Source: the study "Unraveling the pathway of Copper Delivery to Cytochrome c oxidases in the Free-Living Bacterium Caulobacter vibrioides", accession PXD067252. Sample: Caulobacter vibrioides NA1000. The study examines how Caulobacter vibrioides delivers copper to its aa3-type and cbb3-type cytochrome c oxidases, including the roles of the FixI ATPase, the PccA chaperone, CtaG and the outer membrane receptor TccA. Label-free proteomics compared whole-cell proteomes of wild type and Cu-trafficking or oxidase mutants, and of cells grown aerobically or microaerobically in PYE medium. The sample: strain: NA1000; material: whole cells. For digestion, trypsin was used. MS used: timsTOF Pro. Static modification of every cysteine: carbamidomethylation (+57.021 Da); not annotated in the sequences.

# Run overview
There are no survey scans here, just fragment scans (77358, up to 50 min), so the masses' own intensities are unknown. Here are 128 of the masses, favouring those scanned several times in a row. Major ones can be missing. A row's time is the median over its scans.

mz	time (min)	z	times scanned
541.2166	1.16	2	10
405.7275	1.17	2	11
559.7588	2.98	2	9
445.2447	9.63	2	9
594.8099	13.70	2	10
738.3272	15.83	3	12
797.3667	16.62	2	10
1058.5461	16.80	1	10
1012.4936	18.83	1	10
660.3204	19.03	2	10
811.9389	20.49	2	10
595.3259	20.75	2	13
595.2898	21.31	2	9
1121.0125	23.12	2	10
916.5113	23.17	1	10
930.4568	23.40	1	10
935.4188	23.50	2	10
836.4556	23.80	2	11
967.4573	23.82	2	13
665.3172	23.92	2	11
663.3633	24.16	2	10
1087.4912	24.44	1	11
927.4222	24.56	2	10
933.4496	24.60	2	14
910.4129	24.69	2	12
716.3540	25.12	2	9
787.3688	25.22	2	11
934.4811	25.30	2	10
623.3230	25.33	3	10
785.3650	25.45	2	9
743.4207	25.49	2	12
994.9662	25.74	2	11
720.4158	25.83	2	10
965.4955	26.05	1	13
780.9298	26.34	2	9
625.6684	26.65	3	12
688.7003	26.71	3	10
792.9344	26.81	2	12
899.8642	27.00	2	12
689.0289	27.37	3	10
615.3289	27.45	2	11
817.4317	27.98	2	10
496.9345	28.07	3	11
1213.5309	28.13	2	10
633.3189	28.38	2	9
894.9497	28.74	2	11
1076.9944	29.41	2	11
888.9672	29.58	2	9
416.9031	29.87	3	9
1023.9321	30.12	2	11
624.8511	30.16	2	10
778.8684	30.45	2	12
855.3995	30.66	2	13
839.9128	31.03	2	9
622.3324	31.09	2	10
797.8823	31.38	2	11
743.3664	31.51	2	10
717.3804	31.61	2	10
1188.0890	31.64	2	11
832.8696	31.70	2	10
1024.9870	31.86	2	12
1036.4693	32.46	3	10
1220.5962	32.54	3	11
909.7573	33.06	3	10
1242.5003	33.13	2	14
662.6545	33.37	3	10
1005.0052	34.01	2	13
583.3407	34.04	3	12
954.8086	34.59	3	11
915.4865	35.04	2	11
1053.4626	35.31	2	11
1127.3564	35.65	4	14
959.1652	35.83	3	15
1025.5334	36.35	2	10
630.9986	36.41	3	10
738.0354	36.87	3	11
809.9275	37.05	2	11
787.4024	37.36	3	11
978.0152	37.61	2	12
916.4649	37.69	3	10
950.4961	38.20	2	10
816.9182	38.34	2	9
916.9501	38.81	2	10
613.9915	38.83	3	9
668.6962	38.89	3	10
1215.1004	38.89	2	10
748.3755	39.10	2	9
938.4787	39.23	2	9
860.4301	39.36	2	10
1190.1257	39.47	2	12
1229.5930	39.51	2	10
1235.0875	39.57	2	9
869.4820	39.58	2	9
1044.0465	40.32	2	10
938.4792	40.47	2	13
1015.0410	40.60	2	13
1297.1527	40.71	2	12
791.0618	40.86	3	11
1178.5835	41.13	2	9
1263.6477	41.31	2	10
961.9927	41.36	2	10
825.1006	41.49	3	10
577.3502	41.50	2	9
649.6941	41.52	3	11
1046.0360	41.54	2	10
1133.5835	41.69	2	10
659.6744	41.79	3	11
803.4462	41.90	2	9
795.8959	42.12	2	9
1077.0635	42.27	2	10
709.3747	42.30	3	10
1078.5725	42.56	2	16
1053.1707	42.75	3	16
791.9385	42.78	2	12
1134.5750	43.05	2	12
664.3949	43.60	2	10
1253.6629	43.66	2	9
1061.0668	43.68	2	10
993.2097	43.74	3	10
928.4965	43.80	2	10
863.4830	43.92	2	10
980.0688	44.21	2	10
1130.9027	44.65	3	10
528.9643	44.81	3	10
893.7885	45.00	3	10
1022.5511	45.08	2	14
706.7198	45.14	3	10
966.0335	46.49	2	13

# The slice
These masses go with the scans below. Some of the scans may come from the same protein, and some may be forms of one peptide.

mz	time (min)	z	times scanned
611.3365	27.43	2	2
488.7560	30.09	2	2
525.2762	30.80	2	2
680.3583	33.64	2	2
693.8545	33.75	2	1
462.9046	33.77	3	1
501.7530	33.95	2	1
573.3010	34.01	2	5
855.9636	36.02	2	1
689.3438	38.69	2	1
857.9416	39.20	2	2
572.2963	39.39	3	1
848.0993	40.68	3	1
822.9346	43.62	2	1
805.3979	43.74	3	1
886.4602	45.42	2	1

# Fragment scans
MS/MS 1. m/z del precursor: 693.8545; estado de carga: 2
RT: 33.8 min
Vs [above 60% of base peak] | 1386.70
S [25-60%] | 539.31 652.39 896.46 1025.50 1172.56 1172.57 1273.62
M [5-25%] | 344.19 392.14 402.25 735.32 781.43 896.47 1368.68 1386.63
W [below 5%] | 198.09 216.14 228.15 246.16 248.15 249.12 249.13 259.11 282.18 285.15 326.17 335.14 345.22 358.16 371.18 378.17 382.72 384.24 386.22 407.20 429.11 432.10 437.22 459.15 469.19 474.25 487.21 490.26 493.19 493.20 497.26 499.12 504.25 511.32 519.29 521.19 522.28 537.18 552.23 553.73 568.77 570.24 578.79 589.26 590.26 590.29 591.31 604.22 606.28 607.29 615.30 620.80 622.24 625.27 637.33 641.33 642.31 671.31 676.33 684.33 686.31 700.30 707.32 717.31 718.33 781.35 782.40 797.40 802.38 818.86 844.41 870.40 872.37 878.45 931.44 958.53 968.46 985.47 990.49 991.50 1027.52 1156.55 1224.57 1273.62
Candidate peptides:
* LTFEDEIHGVAR - confident, 99%
Protein: Xanthine dehydrogenase small subunit (CCNA_02702, A0A0H3CB95)
Fragment assignments: {"y2-H2O": 228.15, "y2": 246.16, "b3-H2O": 344.19, "y3": 345.22, "internal TFE": 378.17, "internal FED": 392.14, "y4": 402.25, "internal EIHG": 437.22, "internal EDEI": 487.21, "internal TFED": 493.19, "y9-H2O^2+": 504.25, "internal FEDE": 521.19, "y5-NH3": 522.28, "y5": 539.31, "b5": 606.28, "y6": 652.39, "a6": 707.32, "b6-H2O": 717.31, "b6": 735.32, "y7": 781.43, "y8-H2O": 878.45, "y8": 896.46, "b8": 985.47, "y9": 1025.50, "y10": 1172.57, "y11": 1273.62, "precursor": 1386.70}

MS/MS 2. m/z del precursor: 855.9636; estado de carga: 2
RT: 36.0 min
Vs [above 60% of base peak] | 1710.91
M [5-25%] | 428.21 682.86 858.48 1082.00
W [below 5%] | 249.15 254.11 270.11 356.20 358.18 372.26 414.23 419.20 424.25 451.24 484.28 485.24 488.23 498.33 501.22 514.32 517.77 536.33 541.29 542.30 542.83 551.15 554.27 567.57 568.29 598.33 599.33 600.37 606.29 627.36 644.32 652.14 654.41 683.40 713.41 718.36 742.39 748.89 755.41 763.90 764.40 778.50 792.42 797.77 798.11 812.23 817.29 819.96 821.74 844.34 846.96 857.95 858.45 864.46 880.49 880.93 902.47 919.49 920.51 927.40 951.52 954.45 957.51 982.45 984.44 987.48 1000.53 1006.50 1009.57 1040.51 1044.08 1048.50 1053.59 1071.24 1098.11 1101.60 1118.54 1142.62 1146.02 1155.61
Candidate peptides:
* AIQDLLGHASLSTTQR - probable, 90%
Protein: Tyrosine recombinase XerC (xerC, A0A0H3C5N6)
Fragment assignments: {"b4": 428.21, "b9-H2O^2+": 451.24, "y14^2+": 763.90, "y14^2+ isotope": 764.40, "y7": 792.42, "precursor-H2O^2+": 846.96, "b9-NH3": 902.47, "b9": 919.49, "y9": 1000.53, "y10-NH3": 1040.51, "b11-H2O": 1101.60, "precursor": 1710.91}

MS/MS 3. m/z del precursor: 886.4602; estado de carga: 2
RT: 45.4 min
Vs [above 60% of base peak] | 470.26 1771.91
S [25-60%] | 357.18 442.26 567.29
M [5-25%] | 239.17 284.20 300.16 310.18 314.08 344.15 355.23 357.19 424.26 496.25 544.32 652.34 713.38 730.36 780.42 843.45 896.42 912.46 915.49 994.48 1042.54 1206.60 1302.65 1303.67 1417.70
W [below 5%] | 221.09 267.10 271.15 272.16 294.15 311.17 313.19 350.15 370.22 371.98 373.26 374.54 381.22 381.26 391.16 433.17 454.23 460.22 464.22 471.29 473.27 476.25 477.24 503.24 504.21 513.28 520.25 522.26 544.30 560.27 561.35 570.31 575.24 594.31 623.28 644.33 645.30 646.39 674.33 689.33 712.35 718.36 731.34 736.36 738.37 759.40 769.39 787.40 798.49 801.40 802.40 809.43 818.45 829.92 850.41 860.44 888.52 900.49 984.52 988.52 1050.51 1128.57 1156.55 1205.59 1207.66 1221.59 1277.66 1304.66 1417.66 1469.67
Candidate peptides:
* IGLADPYGAALYAWYK - confident, 99%
Protein: Cysteine synthase (CCNA_01493, A0A0H3C9I7)
Fragment assignments: {"b3": 284.20, "internal LAD": 300.16, "y2": 310.18, "internal GAAL": 313.19, "b4": 355.23, "internal DPYG": 433.17, "a5": 442.26, "internal PYGAA": 460.22, "b5": 470.26, "y3": 496.25, "y4": 567.29, "y5": 730.36, "y13-NH3^2+": 736.36, "a8": 759.40, "b8-H2O": 769.39, "b8": 787.40, "y14^2+": 801.40, "y15^2+": 829.92, "y6": 843.45, "b11": 1042.54, "y10": 1205.59, "y11": 1302.65, "y12": 1417.66, "precursor": 1771.91}

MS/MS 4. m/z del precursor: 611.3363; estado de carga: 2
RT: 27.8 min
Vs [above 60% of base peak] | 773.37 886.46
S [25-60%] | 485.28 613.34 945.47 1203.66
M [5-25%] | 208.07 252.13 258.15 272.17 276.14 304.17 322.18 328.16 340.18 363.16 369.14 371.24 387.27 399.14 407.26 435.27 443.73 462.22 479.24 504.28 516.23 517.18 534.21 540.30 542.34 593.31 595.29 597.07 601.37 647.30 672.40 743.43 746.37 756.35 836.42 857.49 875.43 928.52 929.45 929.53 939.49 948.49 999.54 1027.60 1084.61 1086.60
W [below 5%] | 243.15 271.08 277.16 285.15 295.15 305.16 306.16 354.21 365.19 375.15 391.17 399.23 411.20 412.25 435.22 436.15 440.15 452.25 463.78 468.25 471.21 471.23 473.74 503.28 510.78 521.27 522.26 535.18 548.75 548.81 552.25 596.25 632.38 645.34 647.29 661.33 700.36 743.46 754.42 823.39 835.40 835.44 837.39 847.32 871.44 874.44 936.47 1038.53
Candidate peptides:
* HGVANAAVDLVR - confident, 99%
Protein: Tyrosine recombinase XerC (xerC, A0A0H3C5N6)
Fragment assignments: {"b3-H2O": 276.14, "internal VAN": 285.15, "internal ANAA": 328.16, "b4": 365.19, "y3": 387.27, "b5": 479.24, "y4-NH3": 485.28, "y5": 601.37, "y6": 672.40, "y7": 743.43, "b9": 835.40, "y8": 857.49, "y9": 928.52, "b10": 948.49, "y10": 1027.60, "y11": 1084.61}

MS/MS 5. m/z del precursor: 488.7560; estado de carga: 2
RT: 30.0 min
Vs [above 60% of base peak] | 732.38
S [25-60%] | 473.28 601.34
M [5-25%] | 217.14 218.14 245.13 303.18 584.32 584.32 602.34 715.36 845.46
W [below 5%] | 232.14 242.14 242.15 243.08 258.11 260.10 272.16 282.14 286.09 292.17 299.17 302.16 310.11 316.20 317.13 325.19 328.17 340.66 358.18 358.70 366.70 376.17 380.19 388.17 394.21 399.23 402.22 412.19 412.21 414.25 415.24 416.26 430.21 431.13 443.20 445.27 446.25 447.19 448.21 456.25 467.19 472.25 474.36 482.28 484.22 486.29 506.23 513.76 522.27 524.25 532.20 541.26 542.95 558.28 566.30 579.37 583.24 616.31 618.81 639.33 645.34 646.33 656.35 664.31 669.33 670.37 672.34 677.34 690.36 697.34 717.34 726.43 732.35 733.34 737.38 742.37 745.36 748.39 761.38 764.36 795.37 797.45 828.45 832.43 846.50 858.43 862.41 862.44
Candidate peptides:
* MIMQGLAGR - confident, 99%
Protein: Protein FlaF (flaF, P21295)
Fragment assignments: {"a2": 217.14, "y2": 232.14, "internal GLA": 242.15, "b2": 245.13, "internal MQ": 260.10, "internal QGL": 299.17, "y3": 303.18, "internal MQG": 317.13, "y7-NH3^2+": 358.18, "y7^2+": 366.70, "b3": 376.17, "y4-NH3": 399.23, "y4": 416.26, "internal IMQG": 430.21, "y5": 473.28, "y6-NH3": 584.32, "y6": 601.34, "y7-NH3": 715.36, "y7": 732.38, "b7": 745.36, "y8-NH3": 828.45, "y8": 845.46}

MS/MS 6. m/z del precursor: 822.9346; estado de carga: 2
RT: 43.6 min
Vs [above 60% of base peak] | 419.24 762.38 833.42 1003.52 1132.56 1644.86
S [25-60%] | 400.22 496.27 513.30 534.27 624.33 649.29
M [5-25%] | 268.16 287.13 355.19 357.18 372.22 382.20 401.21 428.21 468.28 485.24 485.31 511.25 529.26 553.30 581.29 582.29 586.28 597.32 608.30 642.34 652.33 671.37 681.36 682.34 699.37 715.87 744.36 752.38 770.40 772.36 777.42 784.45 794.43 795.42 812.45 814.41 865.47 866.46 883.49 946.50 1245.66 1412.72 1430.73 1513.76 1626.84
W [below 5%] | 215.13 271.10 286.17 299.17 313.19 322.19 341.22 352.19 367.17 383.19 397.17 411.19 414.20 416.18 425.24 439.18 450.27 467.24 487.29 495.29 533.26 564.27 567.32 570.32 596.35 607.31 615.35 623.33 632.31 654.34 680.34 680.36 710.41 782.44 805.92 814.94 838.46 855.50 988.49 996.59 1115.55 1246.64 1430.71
Candidate peptides:
* ITANLEGLAIDDPFR - confident, 99%
Protein: Cysteine synthase (CCNA_01493, A0A0H3C9I7)
Fragment assignments: {"b3-H2O": 268.16, "b3": 286.17, "internal TAN": 287.13, "internal ANL": 299.17, "y2": 322.19, "internal NLE": 357.18, "a4": 372.22, "b4-H2O": 382.20, "b4": 400.22, "internal NLEG": 414.20, "y3": 419.24, "internal ANLE": 428.21, "a5": 485.31, "b5-H2O": 495.29, "b5-NH3": 496.27, "b5": 513.30, "y4": 534.27, "y11^2+": 623.33, "b6-H2O": 624.33, "b6": 642.34, "y5": 649.29, "a7": 671.37, "y12^2+": 680.34, "b7-H2O": 681.36, "b7-NH3": 682.34, "b7": 699.37, "y13^2+": 715.87, "y6-H2O": 744.36, "y6": 762.38, "a8": 784.45, "b8-H2O": 794.43, "b8-NH3": 795.42, "b8": 812.45, "precursor-NH3^2+": 814.41, "y7": 833.42, "a9": 855.50, "b9-H2O": 865.47, "b9-NH3": 866.46, "b9": 883.49, "y8": 946.50, "y9": 1003.52, "y10": 1132.56, "y11": 1245.66, "y13-H2O": 1412.72, "y13": 1430.73, "y14-H2O": 1513.76, "precursor": 1644.86}

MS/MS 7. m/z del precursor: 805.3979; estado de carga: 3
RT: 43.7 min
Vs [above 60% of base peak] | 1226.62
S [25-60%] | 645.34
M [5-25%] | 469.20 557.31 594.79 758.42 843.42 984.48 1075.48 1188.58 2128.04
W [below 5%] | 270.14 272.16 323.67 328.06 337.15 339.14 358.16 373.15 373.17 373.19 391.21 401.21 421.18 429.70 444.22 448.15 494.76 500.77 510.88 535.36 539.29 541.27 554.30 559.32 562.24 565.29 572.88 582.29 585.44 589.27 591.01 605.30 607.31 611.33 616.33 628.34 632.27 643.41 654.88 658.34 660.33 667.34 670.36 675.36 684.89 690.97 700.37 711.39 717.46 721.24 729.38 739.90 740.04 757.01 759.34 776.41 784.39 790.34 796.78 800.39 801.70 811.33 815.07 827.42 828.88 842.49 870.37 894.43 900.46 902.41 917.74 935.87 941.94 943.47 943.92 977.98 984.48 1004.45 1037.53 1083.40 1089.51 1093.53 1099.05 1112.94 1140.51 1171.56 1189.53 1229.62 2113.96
Candidate peptides:
* VWSALATDCALPENQLPMELR - confident, 99%
Protein: Protein FlaF (flaF, P21295)
Fragment assignments: {"internal SAL": 272.16, "b3": 373.19, "internal LATD": 401.21, "b4": 444.22, "internal ATDC": 448.15, "internal PENQ": 469.20, "y8^2+": 500.77, "b5-H2O": 539.29, "b5": 557.31, "y9^2+": 565.29, "internal PENQL": 582.29, "y10-NH3^2+": 605.30, "b6": 628.34, "y5": 645.34, "y11^2+": 670.36, "b7-H2O": 711.39, "b7": 729.38, "y6": 758.42, "y14^2+": 843.42, "b9": 1004.45, "b10": 1075.48, "b11": 1188.58, "y10": 1226.62}

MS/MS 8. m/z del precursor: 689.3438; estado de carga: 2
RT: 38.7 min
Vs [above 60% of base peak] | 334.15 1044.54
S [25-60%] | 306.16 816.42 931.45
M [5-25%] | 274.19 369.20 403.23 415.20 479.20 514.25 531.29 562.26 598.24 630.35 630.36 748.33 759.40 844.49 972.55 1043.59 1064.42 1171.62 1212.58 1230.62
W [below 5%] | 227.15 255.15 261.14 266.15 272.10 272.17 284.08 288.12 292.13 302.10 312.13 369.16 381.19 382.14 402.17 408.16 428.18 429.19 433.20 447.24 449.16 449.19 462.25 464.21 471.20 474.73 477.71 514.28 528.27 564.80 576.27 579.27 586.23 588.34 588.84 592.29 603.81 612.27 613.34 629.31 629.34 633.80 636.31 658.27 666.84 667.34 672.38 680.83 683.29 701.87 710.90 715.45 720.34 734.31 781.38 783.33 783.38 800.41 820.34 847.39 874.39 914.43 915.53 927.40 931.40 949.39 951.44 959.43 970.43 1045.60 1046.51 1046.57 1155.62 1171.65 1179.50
Candidate peptides:
* FWLDGEVQEVR - confident, 99%
Protein: Xanthine dehydrogenase small subunit (CCNA_02702, A0A0H3CB95)
Fragment assignments: {"y2": 274.19, "internal DGE": 302.10, "a2": 306.16, "b2": 334.15, "y3": 403.23, "internal WLD": 415.20, "b3": 447.24, "y4-NH3": 514.25, "y4": 531.29, "b4": 562.26, "y5": 630.36, "precursor-NH3^2+": 680.83, "a6": 720.34, "b6": 748.33, "y6": 759.40, "y7": 816.42, "b7": 847.39, "y8-NH3": 914.43, "y8": 931.45, "y9": 1044.54, "y10-H2O": 1212.58, "y10": 1230.62}

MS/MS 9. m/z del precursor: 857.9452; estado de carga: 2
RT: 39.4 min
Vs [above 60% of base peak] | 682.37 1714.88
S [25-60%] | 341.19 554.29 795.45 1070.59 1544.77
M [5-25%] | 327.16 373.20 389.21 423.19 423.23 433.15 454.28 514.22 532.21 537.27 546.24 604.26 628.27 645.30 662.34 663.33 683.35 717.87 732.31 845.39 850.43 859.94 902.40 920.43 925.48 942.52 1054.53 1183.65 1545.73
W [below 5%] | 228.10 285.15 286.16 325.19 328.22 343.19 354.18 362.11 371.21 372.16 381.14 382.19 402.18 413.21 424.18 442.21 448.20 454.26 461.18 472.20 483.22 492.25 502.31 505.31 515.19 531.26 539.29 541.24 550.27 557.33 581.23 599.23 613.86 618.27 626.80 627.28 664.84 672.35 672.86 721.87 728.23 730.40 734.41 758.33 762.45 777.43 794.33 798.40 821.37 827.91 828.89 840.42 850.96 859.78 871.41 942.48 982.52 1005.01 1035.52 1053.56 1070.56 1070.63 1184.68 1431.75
Candidate peptides:
* AVNSCIQFLPMLHGK - confident, 99%
Protein: Xanthine dehydrogenase small subunit (CCNA_02702, A0A0H3CB95)
Fragment assignments: {"b3": 285.15, "y3": 341.19, "b4-H2O": 354.18, "internal NSC": 362.11, "y4": 454.28, "b5-NH3": 515.19, "b5": 532.21, "b6-H2O": 627.28, "b6-NH3": 628.27, "b6": 645.30, "y11^2+": 672.35, "y6": 682.37, "y7": 795.45, "b8-H2O": 902.40, "b8": 920.43, "y8": 942.52, "y9-NH3": 1053.56, "y9": 1070.59, "y10": 1183.65, "y13": 1544.77, "precursor": 1714.88}

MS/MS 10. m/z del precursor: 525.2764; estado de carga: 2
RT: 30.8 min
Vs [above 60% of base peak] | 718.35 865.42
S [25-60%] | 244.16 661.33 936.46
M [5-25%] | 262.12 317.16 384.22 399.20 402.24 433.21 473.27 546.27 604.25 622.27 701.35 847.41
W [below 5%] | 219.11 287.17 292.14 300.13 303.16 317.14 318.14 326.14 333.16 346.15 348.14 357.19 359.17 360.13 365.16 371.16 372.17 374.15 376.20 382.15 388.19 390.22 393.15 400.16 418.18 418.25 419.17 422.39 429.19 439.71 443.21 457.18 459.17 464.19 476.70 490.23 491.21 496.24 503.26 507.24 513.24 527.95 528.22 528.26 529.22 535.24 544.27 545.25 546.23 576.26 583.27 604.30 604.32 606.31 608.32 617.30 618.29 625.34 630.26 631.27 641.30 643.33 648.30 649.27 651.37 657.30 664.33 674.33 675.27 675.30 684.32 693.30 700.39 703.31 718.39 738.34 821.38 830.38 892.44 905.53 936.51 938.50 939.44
Candidate peptides:
* IAFGGMAGTPK - confident, 99%
Protein: Xanthine dehydrogenase small subunit (CCNA_02702, A0A0H3CB95)
Fragment assignments: {"internal AF": 219.11, "y2": 244.16, "y4-H2O": 384.22, "y4": 402.24, "y9^2+": 433.21, "y5": 473.27, "y6": 604.32, "y7-H2O": 643.33, "y7": 661.33, "y8": 718.35, "y9-H2O": 847.41, "y9": 865.42, "y10": 936.46}

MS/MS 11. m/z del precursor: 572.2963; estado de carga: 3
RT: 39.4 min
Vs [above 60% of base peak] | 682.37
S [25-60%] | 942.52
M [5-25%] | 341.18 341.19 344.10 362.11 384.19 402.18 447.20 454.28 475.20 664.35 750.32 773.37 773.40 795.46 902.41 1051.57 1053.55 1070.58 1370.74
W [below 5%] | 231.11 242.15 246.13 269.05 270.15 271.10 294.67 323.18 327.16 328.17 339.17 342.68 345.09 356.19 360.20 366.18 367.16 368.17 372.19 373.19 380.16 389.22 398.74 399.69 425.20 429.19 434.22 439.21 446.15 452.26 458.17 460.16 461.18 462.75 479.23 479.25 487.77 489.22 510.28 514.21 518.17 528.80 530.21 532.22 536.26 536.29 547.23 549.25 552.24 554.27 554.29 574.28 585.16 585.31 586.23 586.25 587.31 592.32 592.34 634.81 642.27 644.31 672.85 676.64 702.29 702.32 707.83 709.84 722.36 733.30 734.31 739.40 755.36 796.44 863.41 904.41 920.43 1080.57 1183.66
Same neutral mass as scan 9, at another charge and at about the same time. The peaks in common include scan 9's b8, y3, y4, y6, y7, y8, y9 and y10.
Candidate peptides:
* AVNSCIQFLPMLHGK - confident, 99%
Protein: Xanthine dehydrogenase small subunit (CCNA_02702, A0A0H3CB95)
Fragment assignments: {"internal IQ": 242.15, "y3-H2O": 323.18, "y3": 341.19, "internal NSC-H2O": 344.10, "internal NSC": 362.11, "b4": 372.19, "internal IQF": 389.22, "internal MLHG": 439.21, "y4": 454.28, "internal VNSC": 461.18, "internal NSCI": 475.20, "b5-H2O": 514.21, "b5": 532.22, "y5": 585.31, "y10^2+": 592.34, "y6": 682.37, "b7-H2O": 755.36, "b7": 773.37, "y7": 795.46, "b8-H2O": 902.41, "b8": 920.43, "y8": 942.52, "y9-NH3": 1053.55, "y9": 1070.58, "y10": 1183.66}

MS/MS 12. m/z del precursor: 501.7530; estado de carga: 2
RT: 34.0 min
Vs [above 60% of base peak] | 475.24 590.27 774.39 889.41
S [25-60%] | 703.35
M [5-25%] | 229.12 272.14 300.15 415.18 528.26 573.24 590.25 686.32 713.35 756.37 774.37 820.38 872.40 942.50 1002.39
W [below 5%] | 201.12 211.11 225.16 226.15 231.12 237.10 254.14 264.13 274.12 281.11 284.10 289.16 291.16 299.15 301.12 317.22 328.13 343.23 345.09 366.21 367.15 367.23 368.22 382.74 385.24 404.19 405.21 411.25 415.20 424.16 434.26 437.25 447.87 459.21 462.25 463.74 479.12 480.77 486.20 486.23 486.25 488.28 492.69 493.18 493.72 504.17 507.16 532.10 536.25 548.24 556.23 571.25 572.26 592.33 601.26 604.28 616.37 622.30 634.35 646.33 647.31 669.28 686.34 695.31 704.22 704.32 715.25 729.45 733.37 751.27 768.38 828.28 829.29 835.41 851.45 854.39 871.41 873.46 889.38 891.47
Candidate peptides:
* IDALDWNR - confident, 99%
Protein: Protein FlaF (flaF, P21295)
Fragment assignments: {"a2": 201.12, "b2-H2O": 211.11, "b2": 229.12, "y2-NH3": 272.14, "y2": 289.16, "b3": 300.15, "internal DALD": 415.18, "y3": 475.24, "internal ALDW": 486.23, "b5": 528.26, "y4-H2O": 572.26, "y4-NH3": 573.24, "y4": 590.27, "y5-NH3": 686.32, "y5": 703.35, "y6-H2O": 756.37, "y6": 774.39, "y7-H2O": 871.41, "y7-NH3": 872.40, "y7": 889.41}

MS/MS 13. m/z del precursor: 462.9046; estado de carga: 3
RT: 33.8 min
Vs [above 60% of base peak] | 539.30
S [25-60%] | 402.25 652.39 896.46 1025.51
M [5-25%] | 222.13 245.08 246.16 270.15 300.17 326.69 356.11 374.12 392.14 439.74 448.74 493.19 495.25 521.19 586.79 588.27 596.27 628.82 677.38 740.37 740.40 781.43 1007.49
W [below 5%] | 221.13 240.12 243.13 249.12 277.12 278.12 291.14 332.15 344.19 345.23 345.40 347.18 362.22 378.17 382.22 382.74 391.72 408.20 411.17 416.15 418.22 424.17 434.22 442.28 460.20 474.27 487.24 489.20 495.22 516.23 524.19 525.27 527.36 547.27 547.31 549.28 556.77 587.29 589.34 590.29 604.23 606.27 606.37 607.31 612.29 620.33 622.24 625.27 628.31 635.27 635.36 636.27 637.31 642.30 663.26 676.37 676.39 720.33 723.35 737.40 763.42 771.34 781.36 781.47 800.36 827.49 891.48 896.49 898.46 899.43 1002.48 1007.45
Same neutral mass as scan 1, in a different charge state and at about the same time. The peaks in common include that scan's b5, y2, y4, y5, y6, y7, y8 and y9.
Candidate peptides:
* LTFEDEIHGVAR - confident, 99%
Protein: Xanthine dehydrogenase small subunit (CCNA_02702, A0A0H3CB95)
Fragment assignments: {"internal TF-CO": 221.13, "internal EI": 243.13, "internal ED": 245.08, "y2": 246.16, "internal TF": 249.12, "y5^2+": 270.15, "internal FE": 277.12, "y6^2+": 326.69, "y3": 345.23, "internal EDE": 374.12, "internal TFE": 378.17, "y7-H2O^2+": 382.22, "internal FED": 392.14, "y4": 402.25, "y8-H2O^2+": 439.74, "y8^2+": 448.74, "internal TFED": 493.19, "internal DEIH": 495.22, "internal FEDE": 521.19, "y5": 539.30, "y10^2+": 586.79, "b5-H2O": 588.27, "b5": 606.27, "y11-H2O^2+": 628.31, "y11-H2O^2+ isotope": 628.82, "y6-NH3": 635.36, "y11^2+": 637.31, "y6": 652.39, "y7-H2O": 763.42, "y7": 781.43, "y8": 896.46, "y9-H2O": 1007.49, "y9": 1025.51}

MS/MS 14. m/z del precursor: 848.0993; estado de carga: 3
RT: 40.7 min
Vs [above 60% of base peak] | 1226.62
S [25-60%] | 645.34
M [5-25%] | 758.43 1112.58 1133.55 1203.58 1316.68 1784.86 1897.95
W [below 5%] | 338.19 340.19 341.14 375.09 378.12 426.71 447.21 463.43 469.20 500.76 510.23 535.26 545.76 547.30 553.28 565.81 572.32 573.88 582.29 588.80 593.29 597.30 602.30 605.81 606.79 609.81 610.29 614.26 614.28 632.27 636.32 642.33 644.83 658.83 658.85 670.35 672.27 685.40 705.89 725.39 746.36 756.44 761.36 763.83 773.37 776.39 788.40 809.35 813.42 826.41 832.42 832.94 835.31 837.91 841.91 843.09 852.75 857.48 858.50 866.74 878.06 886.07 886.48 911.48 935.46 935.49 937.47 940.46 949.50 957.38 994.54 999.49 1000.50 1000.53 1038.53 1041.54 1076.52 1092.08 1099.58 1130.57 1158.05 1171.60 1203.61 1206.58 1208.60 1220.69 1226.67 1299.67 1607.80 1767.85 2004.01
Relative to scan 7, the neutral mass is about 128.10 Da heavier. Recurring here: that scan's y5, y6, y8^2+, y10 and y11^2+. Shifted by that mass: that scan's b4 to 572.32 (b5 here), b5 to 685.40 (b6 here), b6 to 756.44 (b7 here), b7 to 857.48 (b8 here), b10 to 1203.58 (b11 here).
Candidate peptides:
* KVWSALATDCALPENQLPMELR - confident, 99%
Protein: Protein FlaF (flaF, P21295)
Fragment assignments: {"internal LPE": 340.19, "internal PENQ": 469.20, "y8^2+": 500.76, "b5": 572.32, "internal PENQL": 582.29, "b11-H2O^2+": 593.29, "b11^2+": 602.30, "y5": 645.34, "b12^2+": 658.83, "y11^2+": 670.35, "b6": 685.40, "y12^2+": 705.89, "b7": 756.44, "y6": 758.43, "b8": 857.48, "y7": 886.48, "b17-H2O^2+": 940.46, "y8": 1000.53, "y20^2+": 1158.05, "b11": 1203.58, "y10-H2O": 1208.60, "y10": 1226.62, "b12": 1316.68, "b16-NH3": 1767.85, "b16": 1784.86, "b17": 1897.95}

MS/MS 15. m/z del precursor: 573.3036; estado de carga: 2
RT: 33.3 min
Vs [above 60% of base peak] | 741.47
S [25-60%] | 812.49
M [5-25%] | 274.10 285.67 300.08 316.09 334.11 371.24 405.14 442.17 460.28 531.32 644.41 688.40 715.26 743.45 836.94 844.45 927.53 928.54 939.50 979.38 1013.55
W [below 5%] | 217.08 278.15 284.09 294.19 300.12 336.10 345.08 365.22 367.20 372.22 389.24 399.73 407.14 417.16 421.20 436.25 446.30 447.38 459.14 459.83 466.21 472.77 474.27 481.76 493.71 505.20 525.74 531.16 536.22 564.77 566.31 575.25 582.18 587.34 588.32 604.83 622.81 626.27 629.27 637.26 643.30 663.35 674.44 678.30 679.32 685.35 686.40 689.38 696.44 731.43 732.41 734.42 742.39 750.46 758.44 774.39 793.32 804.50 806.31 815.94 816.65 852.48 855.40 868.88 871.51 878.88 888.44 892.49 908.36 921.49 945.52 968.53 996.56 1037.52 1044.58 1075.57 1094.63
Candidate peptides:
* MSDAPLAATLR - confident, 99%
Protein: Tyrosine recombinase XerC (xerC, A0A0H3C5N6)
Fragment assignments: {"internal SDA": 274.10, "b3-H2O": 316.09, "b3": 334.11, "y7^2+": 371.24, "y3-NH3": 372.22, "y3": 389.24, "b4": 405.14, "y4": 460.28, "y5": 531.32, "y6": 644.41, "y7": 741.47, "y8": 812.49, "y9": 927.53, "y10-H2O": 996.56}

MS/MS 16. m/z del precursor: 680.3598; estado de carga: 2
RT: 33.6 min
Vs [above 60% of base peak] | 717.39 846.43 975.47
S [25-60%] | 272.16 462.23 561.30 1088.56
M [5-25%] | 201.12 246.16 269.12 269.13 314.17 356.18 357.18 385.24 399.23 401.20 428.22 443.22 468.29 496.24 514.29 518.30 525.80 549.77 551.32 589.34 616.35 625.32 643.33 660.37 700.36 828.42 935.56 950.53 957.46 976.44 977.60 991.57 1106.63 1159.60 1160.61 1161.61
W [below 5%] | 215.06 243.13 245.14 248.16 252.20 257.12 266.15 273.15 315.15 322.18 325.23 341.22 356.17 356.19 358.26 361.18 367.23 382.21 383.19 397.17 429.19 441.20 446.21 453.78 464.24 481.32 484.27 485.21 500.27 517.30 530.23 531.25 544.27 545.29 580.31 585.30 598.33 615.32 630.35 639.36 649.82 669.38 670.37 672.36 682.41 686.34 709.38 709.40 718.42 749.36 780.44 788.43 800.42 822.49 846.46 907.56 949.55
Candidate peptides:
* SLAIEEGVVTDAR - confident, 99%
Protein: Xanthine dehydrogenase small subunit (CCNA_02702, A0A0H3CB95)
Fragment assignments: {"b2": 201.12, "y2": 246.16, "b3": 272.16, "internal AIE": 314.17, "y3": 361.18, "b4-H2O": 367.23, "b4": 385.24, "y4": 462.23, "b5": 514.29, "y5-NH3": 544.27, "y5": 561.30, "y11^2+": 580.31, "b6-H2O": 625.32, "b6": 643.33, "y6": 660.37, "a7": 672.36, "b7": 700.36, "y7": 717.39, "y8-H2O": 828.42, "y8": 846.43, "y9-H2O": 957.46, "y9": 975.47, "y10": 1088.56, "y11": 1159.60, "y11 isotope": 1160.61, "y11 2nd isotope": 1161.61}

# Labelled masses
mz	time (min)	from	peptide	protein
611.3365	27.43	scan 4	HGVANAAVDLVR	xerC
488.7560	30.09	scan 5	MIMQGLAGR	flaF
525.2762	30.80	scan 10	IAFGGMAGTPK	Xanthine dehydrogenase small subunit (A0A0H3CB95)
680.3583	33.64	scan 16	SLAIEEGVVTDAR	Xanthine dehydrogenase small subunit (A0A0H3CB95)
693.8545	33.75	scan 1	LTFEDEIHGVAR	Xanthine dehydrogenase small subunit (A0A0H3CB95)
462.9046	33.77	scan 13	LTFEDEIHGVAR	Xanthine dehydrogenase small subunit (A0A0H3CB95)
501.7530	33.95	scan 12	IDALDWNR	flaF
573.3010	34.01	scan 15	MSDAPLAATLR	xerC
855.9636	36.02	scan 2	AIQDLLGHASLSTTQR	xerC
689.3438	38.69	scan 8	FWLDGEVQEVR	Xanthine dehydrogenase small subunit (A0A0H3CB95)
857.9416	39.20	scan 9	AVNSCIQFLPMLHGK	Xanthine dehydrogenase small subunit (A0A0H3CB95)
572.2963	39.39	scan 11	AVNSCIQFLPMLHGK	Xanthine dehydrogenase small subunit (A0A0H3CB95)
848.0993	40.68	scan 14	KVWSALATDCALPENQLPMELR	flaF
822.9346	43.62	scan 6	ITANLEGLAIDDPFR	Cysteine synthase (A0A0H3C9I7)
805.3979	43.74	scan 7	VWSALATDCALPENQLPMELR	flaF
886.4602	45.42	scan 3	IGLADPYGAALYAWYK	Cysteine synthase (A0A0H3C9I7)

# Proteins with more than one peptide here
- Scans 1, 8, 9, 10, 11, 13 and 16: 5 peptides of Xanthine dehydrogenase small subunit (CCNA_02702, A0A0H3CB95). These scans cover residues 7-17, 66-80, 183-194 and 387-410 of its 482 residues.
- Scans 2, 4 and 15: 3 peptides of Tyrosine recombinase XerC (xerC, A0A0H3C5N6). These scans cover residues 97-108, 168-178 and 269-284 of its 304 residues.
- Scans 3 and 6: 2 peptides of Cysteine synthase (CCNA_01493, A0A0H3C9I7). These scans cover residues 206-221 and 241-255 of its 332 residues.
- Scans 5, 7, 12 and 14: 4 peptides of Protein FlaF (flaF, P21295). These scans cover residues 28-57 and 90-98 of its 102 residues.